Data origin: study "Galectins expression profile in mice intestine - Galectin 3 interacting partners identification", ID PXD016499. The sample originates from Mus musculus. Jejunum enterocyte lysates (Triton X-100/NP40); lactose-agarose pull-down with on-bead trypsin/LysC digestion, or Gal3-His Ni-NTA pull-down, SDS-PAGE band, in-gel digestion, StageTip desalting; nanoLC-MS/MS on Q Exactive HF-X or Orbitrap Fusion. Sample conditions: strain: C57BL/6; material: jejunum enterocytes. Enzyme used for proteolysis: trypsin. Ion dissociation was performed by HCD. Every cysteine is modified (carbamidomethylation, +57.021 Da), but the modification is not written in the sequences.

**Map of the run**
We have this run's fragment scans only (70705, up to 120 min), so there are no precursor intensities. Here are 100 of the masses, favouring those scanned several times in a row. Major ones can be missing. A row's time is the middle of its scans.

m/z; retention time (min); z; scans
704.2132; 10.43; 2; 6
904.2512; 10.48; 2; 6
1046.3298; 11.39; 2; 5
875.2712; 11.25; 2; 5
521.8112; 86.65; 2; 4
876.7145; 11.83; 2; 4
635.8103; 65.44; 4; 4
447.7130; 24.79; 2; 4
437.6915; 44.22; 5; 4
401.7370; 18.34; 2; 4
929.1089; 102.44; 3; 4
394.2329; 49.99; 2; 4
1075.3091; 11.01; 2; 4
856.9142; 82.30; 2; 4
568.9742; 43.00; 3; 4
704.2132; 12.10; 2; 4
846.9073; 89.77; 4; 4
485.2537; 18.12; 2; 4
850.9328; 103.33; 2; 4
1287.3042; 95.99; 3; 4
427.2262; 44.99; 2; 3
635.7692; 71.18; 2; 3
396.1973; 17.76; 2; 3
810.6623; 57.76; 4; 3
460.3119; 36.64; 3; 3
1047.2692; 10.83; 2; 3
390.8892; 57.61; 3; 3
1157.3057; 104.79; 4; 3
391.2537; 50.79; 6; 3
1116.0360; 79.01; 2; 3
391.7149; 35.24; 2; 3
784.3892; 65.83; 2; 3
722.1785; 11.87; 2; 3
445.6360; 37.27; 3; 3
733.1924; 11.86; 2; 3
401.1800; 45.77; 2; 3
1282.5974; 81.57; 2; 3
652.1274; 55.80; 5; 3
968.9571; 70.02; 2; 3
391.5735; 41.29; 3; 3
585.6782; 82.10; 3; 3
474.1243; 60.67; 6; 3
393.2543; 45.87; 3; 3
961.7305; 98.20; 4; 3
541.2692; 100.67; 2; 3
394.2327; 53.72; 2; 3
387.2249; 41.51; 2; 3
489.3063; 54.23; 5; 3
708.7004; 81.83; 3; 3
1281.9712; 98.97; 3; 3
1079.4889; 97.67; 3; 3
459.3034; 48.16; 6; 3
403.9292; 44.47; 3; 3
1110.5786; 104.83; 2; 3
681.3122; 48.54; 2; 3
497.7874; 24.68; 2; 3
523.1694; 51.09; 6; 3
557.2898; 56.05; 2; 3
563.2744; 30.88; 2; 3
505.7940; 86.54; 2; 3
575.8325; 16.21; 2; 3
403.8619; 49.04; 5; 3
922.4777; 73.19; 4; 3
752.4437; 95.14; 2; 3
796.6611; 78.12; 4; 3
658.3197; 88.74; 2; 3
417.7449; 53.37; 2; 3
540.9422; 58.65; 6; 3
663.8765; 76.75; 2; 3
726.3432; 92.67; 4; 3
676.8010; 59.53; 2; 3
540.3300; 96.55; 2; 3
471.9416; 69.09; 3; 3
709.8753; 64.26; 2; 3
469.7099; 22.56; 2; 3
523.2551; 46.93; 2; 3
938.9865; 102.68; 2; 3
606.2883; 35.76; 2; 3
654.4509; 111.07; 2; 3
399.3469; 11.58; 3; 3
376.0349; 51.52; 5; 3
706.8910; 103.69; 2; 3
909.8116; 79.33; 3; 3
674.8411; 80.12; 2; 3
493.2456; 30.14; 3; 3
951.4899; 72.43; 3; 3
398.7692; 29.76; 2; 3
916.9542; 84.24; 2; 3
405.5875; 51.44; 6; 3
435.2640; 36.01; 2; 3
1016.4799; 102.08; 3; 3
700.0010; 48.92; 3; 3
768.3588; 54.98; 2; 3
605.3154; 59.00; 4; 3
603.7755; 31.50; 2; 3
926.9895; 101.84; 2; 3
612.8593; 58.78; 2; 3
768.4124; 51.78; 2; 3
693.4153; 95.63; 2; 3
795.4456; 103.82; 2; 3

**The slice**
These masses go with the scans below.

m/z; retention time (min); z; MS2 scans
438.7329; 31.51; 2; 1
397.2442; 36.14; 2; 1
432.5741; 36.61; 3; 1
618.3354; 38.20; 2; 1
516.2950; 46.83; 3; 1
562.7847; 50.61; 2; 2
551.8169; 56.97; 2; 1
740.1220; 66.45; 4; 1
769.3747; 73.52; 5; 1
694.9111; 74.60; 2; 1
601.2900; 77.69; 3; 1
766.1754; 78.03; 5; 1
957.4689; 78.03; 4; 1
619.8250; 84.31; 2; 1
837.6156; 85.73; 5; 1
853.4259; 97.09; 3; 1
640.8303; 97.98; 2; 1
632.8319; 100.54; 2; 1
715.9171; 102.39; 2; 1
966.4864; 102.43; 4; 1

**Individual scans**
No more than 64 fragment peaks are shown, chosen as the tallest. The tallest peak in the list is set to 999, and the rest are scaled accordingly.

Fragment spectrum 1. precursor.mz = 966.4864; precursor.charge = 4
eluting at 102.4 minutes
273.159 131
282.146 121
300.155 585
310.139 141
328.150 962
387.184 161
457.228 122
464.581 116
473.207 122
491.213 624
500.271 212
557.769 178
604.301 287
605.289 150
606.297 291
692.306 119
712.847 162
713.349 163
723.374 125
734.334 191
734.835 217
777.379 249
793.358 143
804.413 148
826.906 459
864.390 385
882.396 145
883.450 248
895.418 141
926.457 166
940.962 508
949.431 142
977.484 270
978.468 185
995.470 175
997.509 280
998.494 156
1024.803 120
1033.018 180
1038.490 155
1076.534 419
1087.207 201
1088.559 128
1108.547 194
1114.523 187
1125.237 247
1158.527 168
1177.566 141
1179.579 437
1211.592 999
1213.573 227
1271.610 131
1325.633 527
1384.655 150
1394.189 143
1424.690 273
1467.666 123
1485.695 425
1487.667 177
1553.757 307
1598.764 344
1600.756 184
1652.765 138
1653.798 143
Peak assignments: 605.289: y5, 692.306: y6, 793.358: y7, 864.390: y8, 977.484: y9, 1114.523: y10, 557.769: y10(2+), 1211.592: y11, 606.297: y11(2+), 1325.633: y12, 1424.690: y13, 712.847: y13(2+), 1553.757: y14, 777.379: y14(2+), 826.906: y15(2+), 883.450: y16(2+), 940.962: y17(2+), 997.509: y18(2+), 1033.018: y19(2+), 1394.189: y26(2+), 1087.207: y30(3+), 328.150: b3, 491.213: b4, 604.301: b5, 1076.534: b9, 1213.573: b10, 1485.695: b13, 1598.764: b14, 310.139: b3-H2O, 473.207: b4-H2O, 1467.666: b13-H2O, 734.334: b13-H2O(2+), 734.835: b13-NH3(2+), 926.457: b17-H2O(2+), 300.155: a3, 387.184: int. SALD, 457.228: int. DLVE, 713.349: y13(2+) M+1
Suggested sequence: (+42.01)-EGVYITEEIHNTGLLSALDLVEVNPHLATSEEEAK (good, 85%)

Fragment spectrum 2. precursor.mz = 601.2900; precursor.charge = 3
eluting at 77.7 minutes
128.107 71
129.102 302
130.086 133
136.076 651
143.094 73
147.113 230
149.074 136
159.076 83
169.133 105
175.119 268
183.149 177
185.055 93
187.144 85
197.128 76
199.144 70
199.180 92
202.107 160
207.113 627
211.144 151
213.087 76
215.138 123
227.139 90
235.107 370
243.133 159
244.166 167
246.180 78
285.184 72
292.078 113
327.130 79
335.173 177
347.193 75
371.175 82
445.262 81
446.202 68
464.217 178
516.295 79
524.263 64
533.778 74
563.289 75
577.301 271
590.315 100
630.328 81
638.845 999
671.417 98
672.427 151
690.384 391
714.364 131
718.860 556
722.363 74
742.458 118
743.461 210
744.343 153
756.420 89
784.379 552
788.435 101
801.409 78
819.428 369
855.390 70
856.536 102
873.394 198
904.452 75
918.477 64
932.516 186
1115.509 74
Peak assignments: 175.119: y1, 445.262: y4, 533.778: y9(2+), 590.315: y10(2+), 638.845: y11(2+), 718.860: y12(2+), 784.379: y13(2+), 235.107: b2, 918.477: y8-NH3, 630.328: y11-NH3(2+), 207.113: a2, 371.175: int. CPL, 136.076: Imm-Y
Suggested sequence: AYMCPLMTFIEGGRR (firm, 99%)

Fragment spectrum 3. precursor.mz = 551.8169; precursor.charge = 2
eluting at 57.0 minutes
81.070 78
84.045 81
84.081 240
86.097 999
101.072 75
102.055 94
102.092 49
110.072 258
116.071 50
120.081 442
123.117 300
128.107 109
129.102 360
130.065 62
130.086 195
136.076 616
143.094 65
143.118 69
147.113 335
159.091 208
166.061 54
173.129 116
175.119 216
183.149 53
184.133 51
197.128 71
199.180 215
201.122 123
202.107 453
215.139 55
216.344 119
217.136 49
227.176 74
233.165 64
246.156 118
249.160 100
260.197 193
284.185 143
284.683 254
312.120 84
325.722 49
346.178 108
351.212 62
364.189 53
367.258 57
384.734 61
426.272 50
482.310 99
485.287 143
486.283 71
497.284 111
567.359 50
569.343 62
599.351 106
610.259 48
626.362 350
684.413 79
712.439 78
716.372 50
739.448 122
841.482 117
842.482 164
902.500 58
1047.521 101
Peak assignments: 175.119: y1, 482.310: y4, 569.343: y5, 626.362: y6, 739.448: y7, 902.500: y8, 201.122: b2, 364.189: b3, 346.178: b3-H2O, 173.129: a2, 86.097: Imm-L/I, 136.076: Imm-Y
Suggested sequence: LSYLGSPPLR (firm, 99%)

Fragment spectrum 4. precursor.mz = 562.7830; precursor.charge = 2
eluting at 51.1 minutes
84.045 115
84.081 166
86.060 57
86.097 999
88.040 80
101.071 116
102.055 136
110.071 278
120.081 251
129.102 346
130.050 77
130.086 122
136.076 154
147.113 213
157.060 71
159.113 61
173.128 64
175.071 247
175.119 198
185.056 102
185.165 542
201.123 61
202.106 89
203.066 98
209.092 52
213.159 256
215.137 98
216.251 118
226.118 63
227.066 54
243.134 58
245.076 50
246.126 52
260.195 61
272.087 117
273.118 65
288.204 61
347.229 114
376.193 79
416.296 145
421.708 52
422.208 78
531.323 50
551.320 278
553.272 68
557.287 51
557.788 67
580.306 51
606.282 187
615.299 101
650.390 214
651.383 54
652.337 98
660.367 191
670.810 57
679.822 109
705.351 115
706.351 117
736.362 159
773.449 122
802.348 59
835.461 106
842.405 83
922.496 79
Peak assignments: 147.113: y1, 260.195: y2, 347.229: y3, 551.320: y5, 650.390: y6, 835.461: y8, 922.496: y9, 203.066: b2, 129.102: y1-H2O, 130.086: y1-NH3, 185.056: b2-H2O, 272.087: b3-H2O, 88.040: a1, 175.071: a2, 273.118: int. SGQ, 84.045: Imm-Q-NH3, 84.081: Imm-K-NH3, 86.097: Imm-L/I, 101.071: Imm-Q, 120.081: Imm-F
Suggested sequence: DSSGQVGFSIK (firm, 99%)
Probably mixed in: DKEATQELIEDLRK/3 at m/z 563.30, with 416.296: y3, 531.323: y4, 660.367: y5, 773.449: y6

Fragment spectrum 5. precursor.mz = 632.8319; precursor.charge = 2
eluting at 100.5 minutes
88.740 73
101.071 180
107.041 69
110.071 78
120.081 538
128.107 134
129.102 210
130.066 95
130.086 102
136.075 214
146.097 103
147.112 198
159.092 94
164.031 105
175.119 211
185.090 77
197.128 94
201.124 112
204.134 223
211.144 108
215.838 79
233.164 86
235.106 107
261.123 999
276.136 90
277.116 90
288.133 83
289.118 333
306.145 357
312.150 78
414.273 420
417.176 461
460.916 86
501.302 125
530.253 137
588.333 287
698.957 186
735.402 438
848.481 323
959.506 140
Peak assignments: 147.112: y1, 204.134: y2, 414.273: y4, 501.302: y5, 588.333: y6, 735.402: y7, 848.481: y8, 289.118: b2, 417.176: b3, 530.253: b4, 129.102: y1-H2O, 130.086: y1-NH3, 959.506: y9-NH3, 261.123: a2, 185.090: int. SP, 211.144: int. PL, 235.106: int. FS, 276.136: int. FQ, 101.071: Imm-Q, 120.081: Imm-F
Suggested sequence: (+26.02)-DFQLFSSPLGK (good, 85%)

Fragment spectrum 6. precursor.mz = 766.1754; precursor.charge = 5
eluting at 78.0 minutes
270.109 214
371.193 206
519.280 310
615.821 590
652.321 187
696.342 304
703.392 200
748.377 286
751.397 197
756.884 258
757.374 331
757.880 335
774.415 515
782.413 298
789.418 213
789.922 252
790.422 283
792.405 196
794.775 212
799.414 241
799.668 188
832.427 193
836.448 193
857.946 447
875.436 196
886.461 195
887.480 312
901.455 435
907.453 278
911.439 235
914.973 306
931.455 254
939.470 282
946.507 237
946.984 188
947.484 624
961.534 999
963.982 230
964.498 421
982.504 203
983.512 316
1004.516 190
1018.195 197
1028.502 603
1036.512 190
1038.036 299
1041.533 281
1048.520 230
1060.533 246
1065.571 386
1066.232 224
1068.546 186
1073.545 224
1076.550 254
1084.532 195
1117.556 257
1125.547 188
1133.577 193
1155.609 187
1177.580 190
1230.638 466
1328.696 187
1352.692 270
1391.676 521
Peak assignments: 519.280: y5, 961.534: y9, 1076.550: y10, 1133.577: y11, 1230.638: y12, 615.821: y12(2+), 789.418: y15(2+), 946.507: y17(2+), 1125.547: y20(2+), 901.455: y24(3+), 1041.533: y28(3+), 748.377: y7-NH3, 270.109: int. PGD, 789.922: y15(2+) M+1, 790.422: y15(2+) M+2
Suggested sequence: NESGDMAAVIHPNLQDQDWKPLHPGDPVFVSLDGK (good, 90%)

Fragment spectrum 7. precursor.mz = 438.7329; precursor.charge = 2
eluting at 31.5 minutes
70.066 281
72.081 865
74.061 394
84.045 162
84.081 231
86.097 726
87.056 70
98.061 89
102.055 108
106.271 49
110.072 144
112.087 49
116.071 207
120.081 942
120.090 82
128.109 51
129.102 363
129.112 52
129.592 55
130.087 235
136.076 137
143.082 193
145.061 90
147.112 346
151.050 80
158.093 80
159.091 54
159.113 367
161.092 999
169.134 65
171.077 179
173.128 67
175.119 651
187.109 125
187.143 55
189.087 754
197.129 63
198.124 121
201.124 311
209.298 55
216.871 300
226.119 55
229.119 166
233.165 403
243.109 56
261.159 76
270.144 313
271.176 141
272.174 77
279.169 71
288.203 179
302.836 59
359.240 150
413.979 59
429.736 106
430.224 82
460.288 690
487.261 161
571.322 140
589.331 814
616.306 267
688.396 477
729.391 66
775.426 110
Peak assignments: 175.119: y1, 272.174: y2, 487.261: y4, 616.306: y5, 729.391: y6, 261.159: b2, 158.093: y1-NH3, 233.165: a2, 430.224: p-NH3(2+), 70.066: Imm-P, 74.061: Imm-T, 84.045: Imm-E-H2O, 86.097: Imm-L/I, 87.056: Imm-N, 102.055: Imm-E, 112.087: Imm-R-NH3, 120.081: Imm-F, 129.112: Imm-R
Suggested sequence: FLETNPR (fair, 80%)
Probably mixed in: TSVETALR/2 at m/z 438.74, with 189.087: b2, 288.203: y2, 359.240: y3, 460.288: y4, 589.331: y5, 688.396: y6, 775.426: y7

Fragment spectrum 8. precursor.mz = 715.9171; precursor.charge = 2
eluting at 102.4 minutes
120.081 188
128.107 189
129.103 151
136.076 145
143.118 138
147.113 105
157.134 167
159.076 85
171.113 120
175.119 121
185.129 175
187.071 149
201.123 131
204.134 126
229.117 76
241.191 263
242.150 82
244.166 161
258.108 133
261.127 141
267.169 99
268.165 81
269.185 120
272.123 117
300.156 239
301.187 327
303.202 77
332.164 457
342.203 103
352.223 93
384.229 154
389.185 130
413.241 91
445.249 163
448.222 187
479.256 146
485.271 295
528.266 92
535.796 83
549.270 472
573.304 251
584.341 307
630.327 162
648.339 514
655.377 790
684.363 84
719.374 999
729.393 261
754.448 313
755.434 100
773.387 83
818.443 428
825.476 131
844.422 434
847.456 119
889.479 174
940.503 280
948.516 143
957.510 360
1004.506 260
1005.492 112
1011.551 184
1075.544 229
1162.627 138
Peak assignments: 147.113: y1, 847.456: y8, 948.516: y9, 1162.627: y11, 269.185: b2, 129.103: y1-H2O, 573.304: y11-NH3(2+), 352.223: b3-H2O, 128.107: a1, 241.191: a2, 120.081: Imm-F
Suggested sequence: (+42.01)-IITLTGPTNAIFK (speculative, 35%)

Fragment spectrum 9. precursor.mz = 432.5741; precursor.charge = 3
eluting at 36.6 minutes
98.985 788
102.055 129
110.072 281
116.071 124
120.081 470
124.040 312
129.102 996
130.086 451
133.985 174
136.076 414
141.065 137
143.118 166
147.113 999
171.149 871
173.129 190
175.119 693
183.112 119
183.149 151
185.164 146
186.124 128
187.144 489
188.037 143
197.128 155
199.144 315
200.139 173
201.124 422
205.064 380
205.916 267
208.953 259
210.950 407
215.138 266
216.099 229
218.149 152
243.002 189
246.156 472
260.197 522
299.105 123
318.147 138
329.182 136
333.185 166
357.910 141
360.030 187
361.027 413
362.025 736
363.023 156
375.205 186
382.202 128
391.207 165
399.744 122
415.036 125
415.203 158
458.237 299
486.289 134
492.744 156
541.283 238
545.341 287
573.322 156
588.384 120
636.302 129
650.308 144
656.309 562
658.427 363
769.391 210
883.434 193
Peak assignments: 175.119: y1, 246.156: y2, 541.283: y5, 656.309: y6, 769.391: y7, 883.434: y8, 492.744: y9(2+), 199.144: b2, 171.149: a2, 329.182: int. ITN, 110.072: Imm-H
Suggested sequence: VVITNLN(+0.98)GHTAR (firm, 99%)

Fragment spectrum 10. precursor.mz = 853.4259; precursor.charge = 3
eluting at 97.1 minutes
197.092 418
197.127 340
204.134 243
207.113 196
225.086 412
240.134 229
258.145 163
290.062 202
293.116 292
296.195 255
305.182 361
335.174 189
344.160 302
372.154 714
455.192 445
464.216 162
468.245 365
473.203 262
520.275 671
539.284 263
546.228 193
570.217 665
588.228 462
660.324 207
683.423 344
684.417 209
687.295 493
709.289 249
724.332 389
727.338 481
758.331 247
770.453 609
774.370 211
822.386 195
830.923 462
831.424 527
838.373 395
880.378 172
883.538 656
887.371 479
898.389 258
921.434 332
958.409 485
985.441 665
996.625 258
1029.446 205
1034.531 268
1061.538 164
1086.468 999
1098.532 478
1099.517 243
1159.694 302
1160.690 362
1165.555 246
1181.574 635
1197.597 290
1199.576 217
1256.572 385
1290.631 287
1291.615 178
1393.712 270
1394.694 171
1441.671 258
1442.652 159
Peak assignments: 520.275: y4, 724.332: y6, 838.373: y7, 985.441: y8, 1098.532: y9, 1197.597: y10, 1393.712: y12, 898.389: b8, 1165.555: b11, 258.145: y2-H2O, 1034.531: y9-CH4SO, 880.378: b8-H2O
Suggested sequence: GYYEQTGVGPLPVVLFNGM(+15.99)PFEK (good, 90%)

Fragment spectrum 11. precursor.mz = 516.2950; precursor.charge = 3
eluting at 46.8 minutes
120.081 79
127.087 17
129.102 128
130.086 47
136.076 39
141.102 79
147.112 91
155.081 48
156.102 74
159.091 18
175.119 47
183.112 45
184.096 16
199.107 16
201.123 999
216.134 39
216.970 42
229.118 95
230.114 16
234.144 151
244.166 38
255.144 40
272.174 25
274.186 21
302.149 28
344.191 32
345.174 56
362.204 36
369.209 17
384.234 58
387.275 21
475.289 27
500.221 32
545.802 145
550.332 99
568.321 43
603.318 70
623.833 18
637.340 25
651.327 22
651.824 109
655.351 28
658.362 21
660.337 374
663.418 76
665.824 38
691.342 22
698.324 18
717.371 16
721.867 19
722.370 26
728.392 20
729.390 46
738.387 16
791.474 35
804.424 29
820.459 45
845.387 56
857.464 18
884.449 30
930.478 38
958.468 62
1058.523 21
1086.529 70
Peak assignments: 175.119: y1, 274.186: y2, 387.275: y3, 550.332: y4, 663.418: y5, 791.474: y6, 384.234: b4, 568.321: b6, 655.351: b7, 884.449: b9, 637.340: b12(2+), 738.387: b8-H2O, 136.076: Imm-Y
Suggested sequence: RAVGPSSTQLYLVR (good, 90%)

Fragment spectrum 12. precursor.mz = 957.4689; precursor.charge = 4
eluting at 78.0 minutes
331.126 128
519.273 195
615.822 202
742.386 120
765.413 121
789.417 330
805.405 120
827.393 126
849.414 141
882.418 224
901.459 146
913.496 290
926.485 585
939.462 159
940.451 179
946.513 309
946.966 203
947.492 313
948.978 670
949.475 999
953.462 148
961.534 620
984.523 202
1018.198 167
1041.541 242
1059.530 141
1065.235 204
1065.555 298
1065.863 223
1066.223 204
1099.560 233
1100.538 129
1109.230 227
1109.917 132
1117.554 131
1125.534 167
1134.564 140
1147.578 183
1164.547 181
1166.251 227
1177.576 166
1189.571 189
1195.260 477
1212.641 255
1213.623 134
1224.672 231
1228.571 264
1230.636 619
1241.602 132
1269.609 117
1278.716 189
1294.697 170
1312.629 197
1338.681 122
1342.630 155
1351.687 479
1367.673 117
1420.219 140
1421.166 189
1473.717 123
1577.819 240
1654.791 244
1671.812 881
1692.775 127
Same neutral mass as scan 6, in a different charge state and at about the same time. Shared peaks include that scan's y5, y9, y12, y12(2+), y15(2+), y17(2+), y24(3+) and y28(3+).
Peak assignments: 519.273: y5, 765.413: y7, 961.534: y9, 1230.636: y12, 615.822: y12(2+), 1367.673: y13, 1577.819: y15, 789.417: y15(2+), 946.513: y17(2+), 1189.571: y21(2+), 1351.687: y24(2+), 901.459: y24(3+), 1420.219: y25(2+), 1041.541: y28(3+), 1065.235: y29(3+), 1166.251: y32(3+), 1195.260: y33(3+), 331.126: b3, 1692.775: b16, 1125.534: b20(2+), 1654.791: b30(2+), 1059.530: y10-NH3, 1212.641: y12-H2O, 1213.623: y12-NH3
Suggested sequence: NESGDMAAVIHPNLQDQDWKPLHPGDPVFVSLDGK (good, 90%)

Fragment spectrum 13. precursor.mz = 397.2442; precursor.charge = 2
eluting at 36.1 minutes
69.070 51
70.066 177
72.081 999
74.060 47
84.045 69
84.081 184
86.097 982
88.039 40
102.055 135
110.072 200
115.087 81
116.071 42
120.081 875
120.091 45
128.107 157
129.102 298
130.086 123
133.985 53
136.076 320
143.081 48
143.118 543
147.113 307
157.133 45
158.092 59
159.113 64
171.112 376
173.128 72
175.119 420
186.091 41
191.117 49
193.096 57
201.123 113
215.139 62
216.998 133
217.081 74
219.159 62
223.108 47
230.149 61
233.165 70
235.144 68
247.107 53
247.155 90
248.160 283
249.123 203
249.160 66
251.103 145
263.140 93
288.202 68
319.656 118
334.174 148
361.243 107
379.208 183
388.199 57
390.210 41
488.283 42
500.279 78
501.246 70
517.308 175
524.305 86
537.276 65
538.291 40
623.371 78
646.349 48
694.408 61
Peak assignments: 147.113: y1, 248.160: y2, 361.243: y3, 524.305: y4, 623.371: y5, 694.408: y6, 171.112: b2, 129.102: y1-H2O, 130.086: y1-NH3, 230.149: y2-H2O, 143.118: a2, 215.139: int. IT, 235.144: int. VY-CO, 263.140: int. VY, 334.174: int. AVY, 72.081: Imm-V, 74.060: Imm-T, 84.081: Imm-K-NH3, 86.097: Imm-L/I, 136.076: Imm-Y
Suggested sequence: VAVYITK (good, 95%)

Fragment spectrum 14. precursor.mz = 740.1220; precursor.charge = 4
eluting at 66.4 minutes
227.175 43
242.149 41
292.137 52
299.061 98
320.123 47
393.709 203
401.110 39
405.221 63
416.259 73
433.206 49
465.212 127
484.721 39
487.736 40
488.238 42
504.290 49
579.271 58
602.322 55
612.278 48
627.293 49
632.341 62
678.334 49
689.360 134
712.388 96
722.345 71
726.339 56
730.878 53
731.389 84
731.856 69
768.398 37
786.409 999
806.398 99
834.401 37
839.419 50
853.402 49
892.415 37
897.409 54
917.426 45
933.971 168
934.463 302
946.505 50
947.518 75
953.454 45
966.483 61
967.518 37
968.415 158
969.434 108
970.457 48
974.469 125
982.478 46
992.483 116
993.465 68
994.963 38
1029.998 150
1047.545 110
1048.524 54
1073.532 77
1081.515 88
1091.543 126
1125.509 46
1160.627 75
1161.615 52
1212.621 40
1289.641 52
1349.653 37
Peak assignments: 416.259: y3, 602.322: y5, 689.360: y6, 786.409: y7, 393.709: y7(2+), 1212.621: y12, 933.971: y17(2+), 292.137: b3, 405.221: b4, 504.290: b5, 632.341: b6, 834.401: b8, 992.483: b10, 1091.543: b11, 1029.998: b20(2+), 768.398: y7-H2O, 974.469: b10-H2O, 487.736: b10-H2O(2+), 488.238: b10-NH3(2+), 1073.532: b11-H2O, 242.149: int. QI
Suggested sequence: GPHLVQSDGTVPFW(+15.99)AHAGNAIPSADQIR (speculative, 25%) / GPHLVQSDGTVPFWAH(+15.99)AGNAIPSADQIR (speculative, 15%)
Localization is not certain.

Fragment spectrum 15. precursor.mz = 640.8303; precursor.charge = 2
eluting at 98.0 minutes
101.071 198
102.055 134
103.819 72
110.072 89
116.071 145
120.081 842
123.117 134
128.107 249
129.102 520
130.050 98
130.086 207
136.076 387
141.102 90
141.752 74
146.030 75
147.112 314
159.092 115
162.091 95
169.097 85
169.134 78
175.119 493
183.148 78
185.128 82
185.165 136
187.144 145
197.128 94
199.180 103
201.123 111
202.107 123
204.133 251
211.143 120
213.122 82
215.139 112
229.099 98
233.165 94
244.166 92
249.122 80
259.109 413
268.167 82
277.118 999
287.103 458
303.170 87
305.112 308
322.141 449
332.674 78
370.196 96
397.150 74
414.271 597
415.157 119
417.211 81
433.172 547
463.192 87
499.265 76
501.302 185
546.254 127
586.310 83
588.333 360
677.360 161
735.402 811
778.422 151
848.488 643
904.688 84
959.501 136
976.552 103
Against scan 5, the neutral mass is about 16.00 Da heavier. Recurring here: that scan's y1, y2, y4, y5, y6, y7 and y8. Shifted by that mass: scan 5's b2 to 305.112, b3 to 433.172, b4 to 546.254.
Peak assignments: 147.112: y1, 204.133: y2, 414.271: y4, 501.302: y5, 588.333: y6, 735.402: y7, 848.488: y8, 976.552: y9, 305.112: b2, 433.172: b3, 546.254: b4, 129.102: y1-H2O, 130.086: y1-NH3, 287.103: b2-H2O, 415.157: b3-H2O, 130.050: a1, 277.118: a2, 183.148: int. PL-CO, 211.143: int. PL, 268.167: int. PLG, 322.141: int. FSS, 101.071: Imm-Q, 120.081: Imm-F
Suggested sequence: (+42.01)-DFQLFSSPLGK (fair, 75%)

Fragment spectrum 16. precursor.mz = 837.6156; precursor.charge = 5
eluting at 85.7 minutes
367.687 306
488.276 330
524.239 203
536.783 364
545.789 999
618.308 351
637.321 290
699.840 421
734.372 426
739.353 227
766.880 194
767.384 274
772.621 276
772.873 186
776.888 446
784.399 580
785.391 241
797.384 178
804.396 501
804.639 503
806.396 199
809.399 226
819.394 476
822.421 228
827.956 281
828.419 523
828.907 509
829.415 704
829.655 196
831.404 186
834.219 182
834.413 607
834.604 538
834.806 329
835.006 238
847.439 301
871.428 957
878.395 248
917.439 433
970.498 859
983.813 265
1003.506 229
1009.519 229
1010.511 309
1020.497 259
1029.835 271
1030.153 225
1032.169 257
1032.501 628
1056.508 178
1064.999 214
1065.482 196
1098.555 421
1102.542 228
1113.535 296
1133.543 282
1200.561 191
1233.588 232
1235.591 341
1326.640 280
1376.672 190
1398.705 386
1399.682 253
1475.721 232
Peak assignments: 524.239: y4, 637.321: y5, 784.399: y6, 871.428: y7, 970.498: y8, 1098.555: y9, 618.308: y10(2+), 831.404: y14(2+), 1009.519: y17(2+), 1326.640: y21(2+), 1032.169: y25(3+), 806.396: y33(5+), 734.372: b6, 367.687: b6(2+), 847.439: b7, 488.276: b8(2+), 545.789: b9(2+), 766.880: b13(2+), 917.439: b15(2+), 983.813: b24(3+), 767.384: y6-NH3, 822.421: y14-H2O(2+), 536.783: b9-H2O(2+), 834.219: p-NH3(5+), 834.413: p-NH3(5+) M+1, 1032.501: y25(3+) M+1
Suggested sequence: RNPQTHLKDPDMVWDFWSLRPESLHQVSFLFSDR (good, 90%)

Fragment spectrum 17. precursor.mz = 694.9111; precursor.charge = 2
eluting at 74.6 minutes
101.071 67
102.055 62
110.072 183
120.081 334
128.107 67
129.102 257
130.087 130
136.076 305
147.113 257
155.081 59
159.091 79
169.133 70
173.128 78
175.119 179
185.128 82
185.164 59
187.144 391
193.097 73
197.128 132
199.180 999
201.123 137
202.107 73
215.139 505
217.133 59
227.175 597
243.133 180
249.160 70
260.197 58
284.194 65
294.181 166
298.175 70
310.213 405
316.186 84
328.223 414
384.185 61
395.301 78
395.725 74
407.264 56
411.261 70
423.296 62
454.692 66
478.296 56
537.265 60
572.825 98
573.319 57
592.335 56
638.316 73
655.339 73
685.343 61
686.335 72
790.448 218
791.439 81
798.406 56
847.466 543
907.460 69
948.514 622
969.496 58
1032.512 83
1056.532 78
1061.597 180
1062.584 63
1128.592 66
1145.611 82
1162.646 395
Peak assignments: 147.113: y1, 294.181: y2, 407.264: y3, 790.448: y7, 395.725: y7(2+), 847.466: y8, 948.514: y9, 1061.597: y10, 1162.646: y11, 227.175: b2, 328.223: b3, 129.102: y1-H2O, 130.087: y1-NH3, 1145.611: y11-NH3, 572.825: y11-H2O(2+), 310.213: b3-H2O, 423.296: b4-H2O, 199.180: a2, 155.081: int. GP, 185.128: int. AI, 187.144: int. IT-CO, 197.128: int. IT-H2O, 215.139: int. IT, 298.175: int. TLT-H2O, 316.186: int. TLT, 384.185: int. PTNA, 120.081: Imm-F
Suggested sequence: IITLTGPTNAIFK (firm, 99%)

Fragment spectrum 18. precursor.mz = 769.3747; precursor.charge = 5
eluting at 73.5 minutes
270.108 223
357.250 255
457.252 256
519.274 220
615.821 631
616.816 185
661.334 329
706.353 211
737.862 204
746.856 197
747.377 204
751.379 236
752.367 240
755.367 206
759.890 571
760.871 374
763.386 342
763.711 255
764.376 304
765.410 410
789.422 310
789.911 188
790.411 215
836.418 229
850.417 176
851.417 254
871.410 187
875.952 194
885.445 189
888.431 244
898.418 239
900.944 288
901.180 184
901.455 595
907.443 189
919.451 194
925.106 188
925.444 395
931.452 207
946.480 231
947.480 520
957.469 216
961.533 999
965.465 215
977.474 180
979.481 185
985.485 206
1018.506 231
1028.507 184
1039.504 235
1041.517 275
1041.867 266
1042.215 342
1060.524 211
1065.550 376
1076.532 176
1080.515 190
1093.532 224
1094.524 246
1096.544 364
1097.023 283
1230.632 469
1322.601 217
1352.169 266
Against scan 12, this peptide measures about 15.99 Da heavier. The peaks in common include scan 12's y5, y7, y9, y12, y12(2+), y15(2+) and y24(3+).
Peak assignments: 519.274: y5, 765.410: y7, 961.533: y9, 1230.632: y12, 615.821: y12(2+), 789.422: y15(2+), 901.455: y24(3+), 270.108: int. PGD
Suggested sequence: NESGDM(+15.99)AAVIHPNLQDQDWKPLHPGDPVFVSLDGK (tentative, 60%)

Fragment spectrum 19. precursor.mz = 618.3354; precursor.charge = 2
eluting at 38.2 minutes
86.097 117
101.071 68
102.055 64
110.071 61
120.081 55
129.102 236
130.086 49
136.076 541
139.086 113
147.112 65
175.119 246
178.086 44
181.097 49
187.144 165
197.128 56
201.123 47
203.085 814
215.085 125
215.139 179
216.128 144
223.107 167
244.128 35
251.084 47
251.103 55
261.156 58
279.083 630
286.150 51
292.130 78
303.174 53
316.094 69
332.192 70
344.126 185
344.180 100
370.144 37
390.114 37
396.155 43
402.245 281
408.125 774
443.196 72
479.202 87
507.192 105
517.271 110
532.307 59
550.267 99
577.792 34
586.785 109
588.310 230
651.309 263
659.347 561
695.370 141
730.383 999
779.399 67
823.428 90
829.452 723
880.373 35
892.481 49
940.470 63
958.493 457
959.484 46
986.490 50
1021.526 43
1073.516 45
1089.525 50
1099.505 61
Peak assignments: 175.119: y1, 651.309: y5, 779.399: y6, 892.481: y7, 1021.526: y8, 215.139: b2, 344.180: b3, 197.128: b2-H2O, 187.144: a2, 86.097: Imm-L/I, 102.055: Imm-E, 136.076: Imm-Y
Suggested sequence: TLELKPTYDR (firm, 99%)
Probably mixed in: M(+15.99)MEVAAADVQR/2 at m/z 618.79, with 279.083: b2, 303.174: y2, 402.245: y3, 408.125: b3, 507.192: b4, 517.271: y4, 588.310: y5, 659.347: y6, 730.383: y7, 829.452: y8, 958.493: y9, 1089.525: y10

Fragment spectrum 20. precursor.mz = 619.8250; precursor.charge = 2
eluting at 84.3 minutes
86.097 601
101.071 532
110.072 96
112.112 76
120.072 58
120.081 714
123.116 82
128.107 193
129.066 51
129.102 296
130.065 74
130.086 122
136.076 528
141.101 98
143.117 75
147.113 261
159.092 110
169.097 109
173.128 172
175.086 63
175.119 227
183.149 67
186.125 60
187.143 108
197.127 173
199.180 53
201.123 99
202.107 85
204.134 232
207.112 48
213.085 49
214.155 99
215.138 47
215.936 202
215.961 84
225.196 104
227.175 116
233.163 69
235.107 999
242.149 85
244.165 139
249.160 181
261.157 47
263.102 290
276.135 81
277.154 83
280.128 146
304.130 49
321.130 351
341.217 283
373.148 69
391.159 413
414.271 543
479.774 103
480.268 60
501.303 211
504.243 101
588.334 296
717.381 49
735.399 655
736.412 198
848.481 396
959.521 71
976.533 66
Compared with scan 5, the neutral mass is about 26.01 Da lighter. Recurring here: that scan's y1, y2, y4, y5, y6, y7 and y8. Moved by the same mass: scan 5's b2 to 263.102, b3 to 391.159, b4 to 504.243.
Peak assignments: 147.113: y1, 204.134: y2, 414.271: y4, 501.303: y5, 588.334: y6, 735.399: y7, 848.481: y8, 976.533: y9, 263.102: b2, 391.159: b3, 504.243: b4, 129.102: y1-H2O, 130.086: y1-NH3, 242.149: y5-H2O(2+), 717.381: y7-H2O, 959.521: y9-NH3, 479.774: y9-H2O(2+), 480.268: y9-NH3(2+), 373.148: b3-H2O, 235.107: a2, 233.163: int. LF-CO, 261.157: int. LF, 276.135: int. FQ, 86.097: Imm-L/I, 101.071: Imm-Q, 120.081: Imm-F
Suggested sequence: DFQLFSSPLGK (firm, 99%)

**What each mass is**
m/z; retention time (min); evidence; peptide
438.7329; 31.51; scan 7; FLETNPR (uncertain)
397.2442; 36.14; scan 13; VAVYITK
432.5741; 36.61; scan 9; VVITNLN(+0.98)GHTAR
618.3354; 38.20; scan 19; TLELKPTYDR
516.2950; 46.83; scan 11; RAVGPSSTQLYLVR
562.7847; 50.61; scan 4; DSSGQVGFSIK
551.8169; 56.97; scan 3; LSYLGSPPLR
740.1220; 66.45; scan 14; GPHLVQSDGTVPFW(+15.99)AHAGNAIPSADQIR (only a guess)
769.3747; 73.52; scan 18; NESGDM(+15.99)AAVIHPNLQDQDWKPLHPGDPVFVSLDGK (uncertain)
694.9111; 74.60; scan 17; IITLTGPTNAIFK
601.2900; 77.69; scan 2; AYMCPLMTFIEGGRR
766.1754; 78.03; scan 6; NESGDMAAVIHPNLQDQDWKPLHPGDPVFVSLDGK
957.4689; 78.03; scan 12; NESGDMAAVIHPNLQDQDWKPLHPGDPVFVSLDGK
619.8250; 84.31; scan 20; DFQLFSSPLGK
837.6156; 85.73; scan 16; RNPQTHLKDPDMVWDFWSLRPESLHQVSFLFSDR
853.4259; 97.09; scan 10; GYYEQTGVGPLPVVLFNGM(+15.99)PFEK
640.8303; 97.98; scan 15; (+42.01)-DFQLFSSPLGK (uncertain)
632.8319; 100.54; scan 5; (+26.02)-DFQLFSSPLGK
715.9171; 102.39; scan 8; (+42.01)-IITLTGPTNAIFK (only a guess)
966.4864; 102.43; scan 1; (+42.01)-EGVYITEEIHNTGLLSALDLVEVNPHLATSEEEAK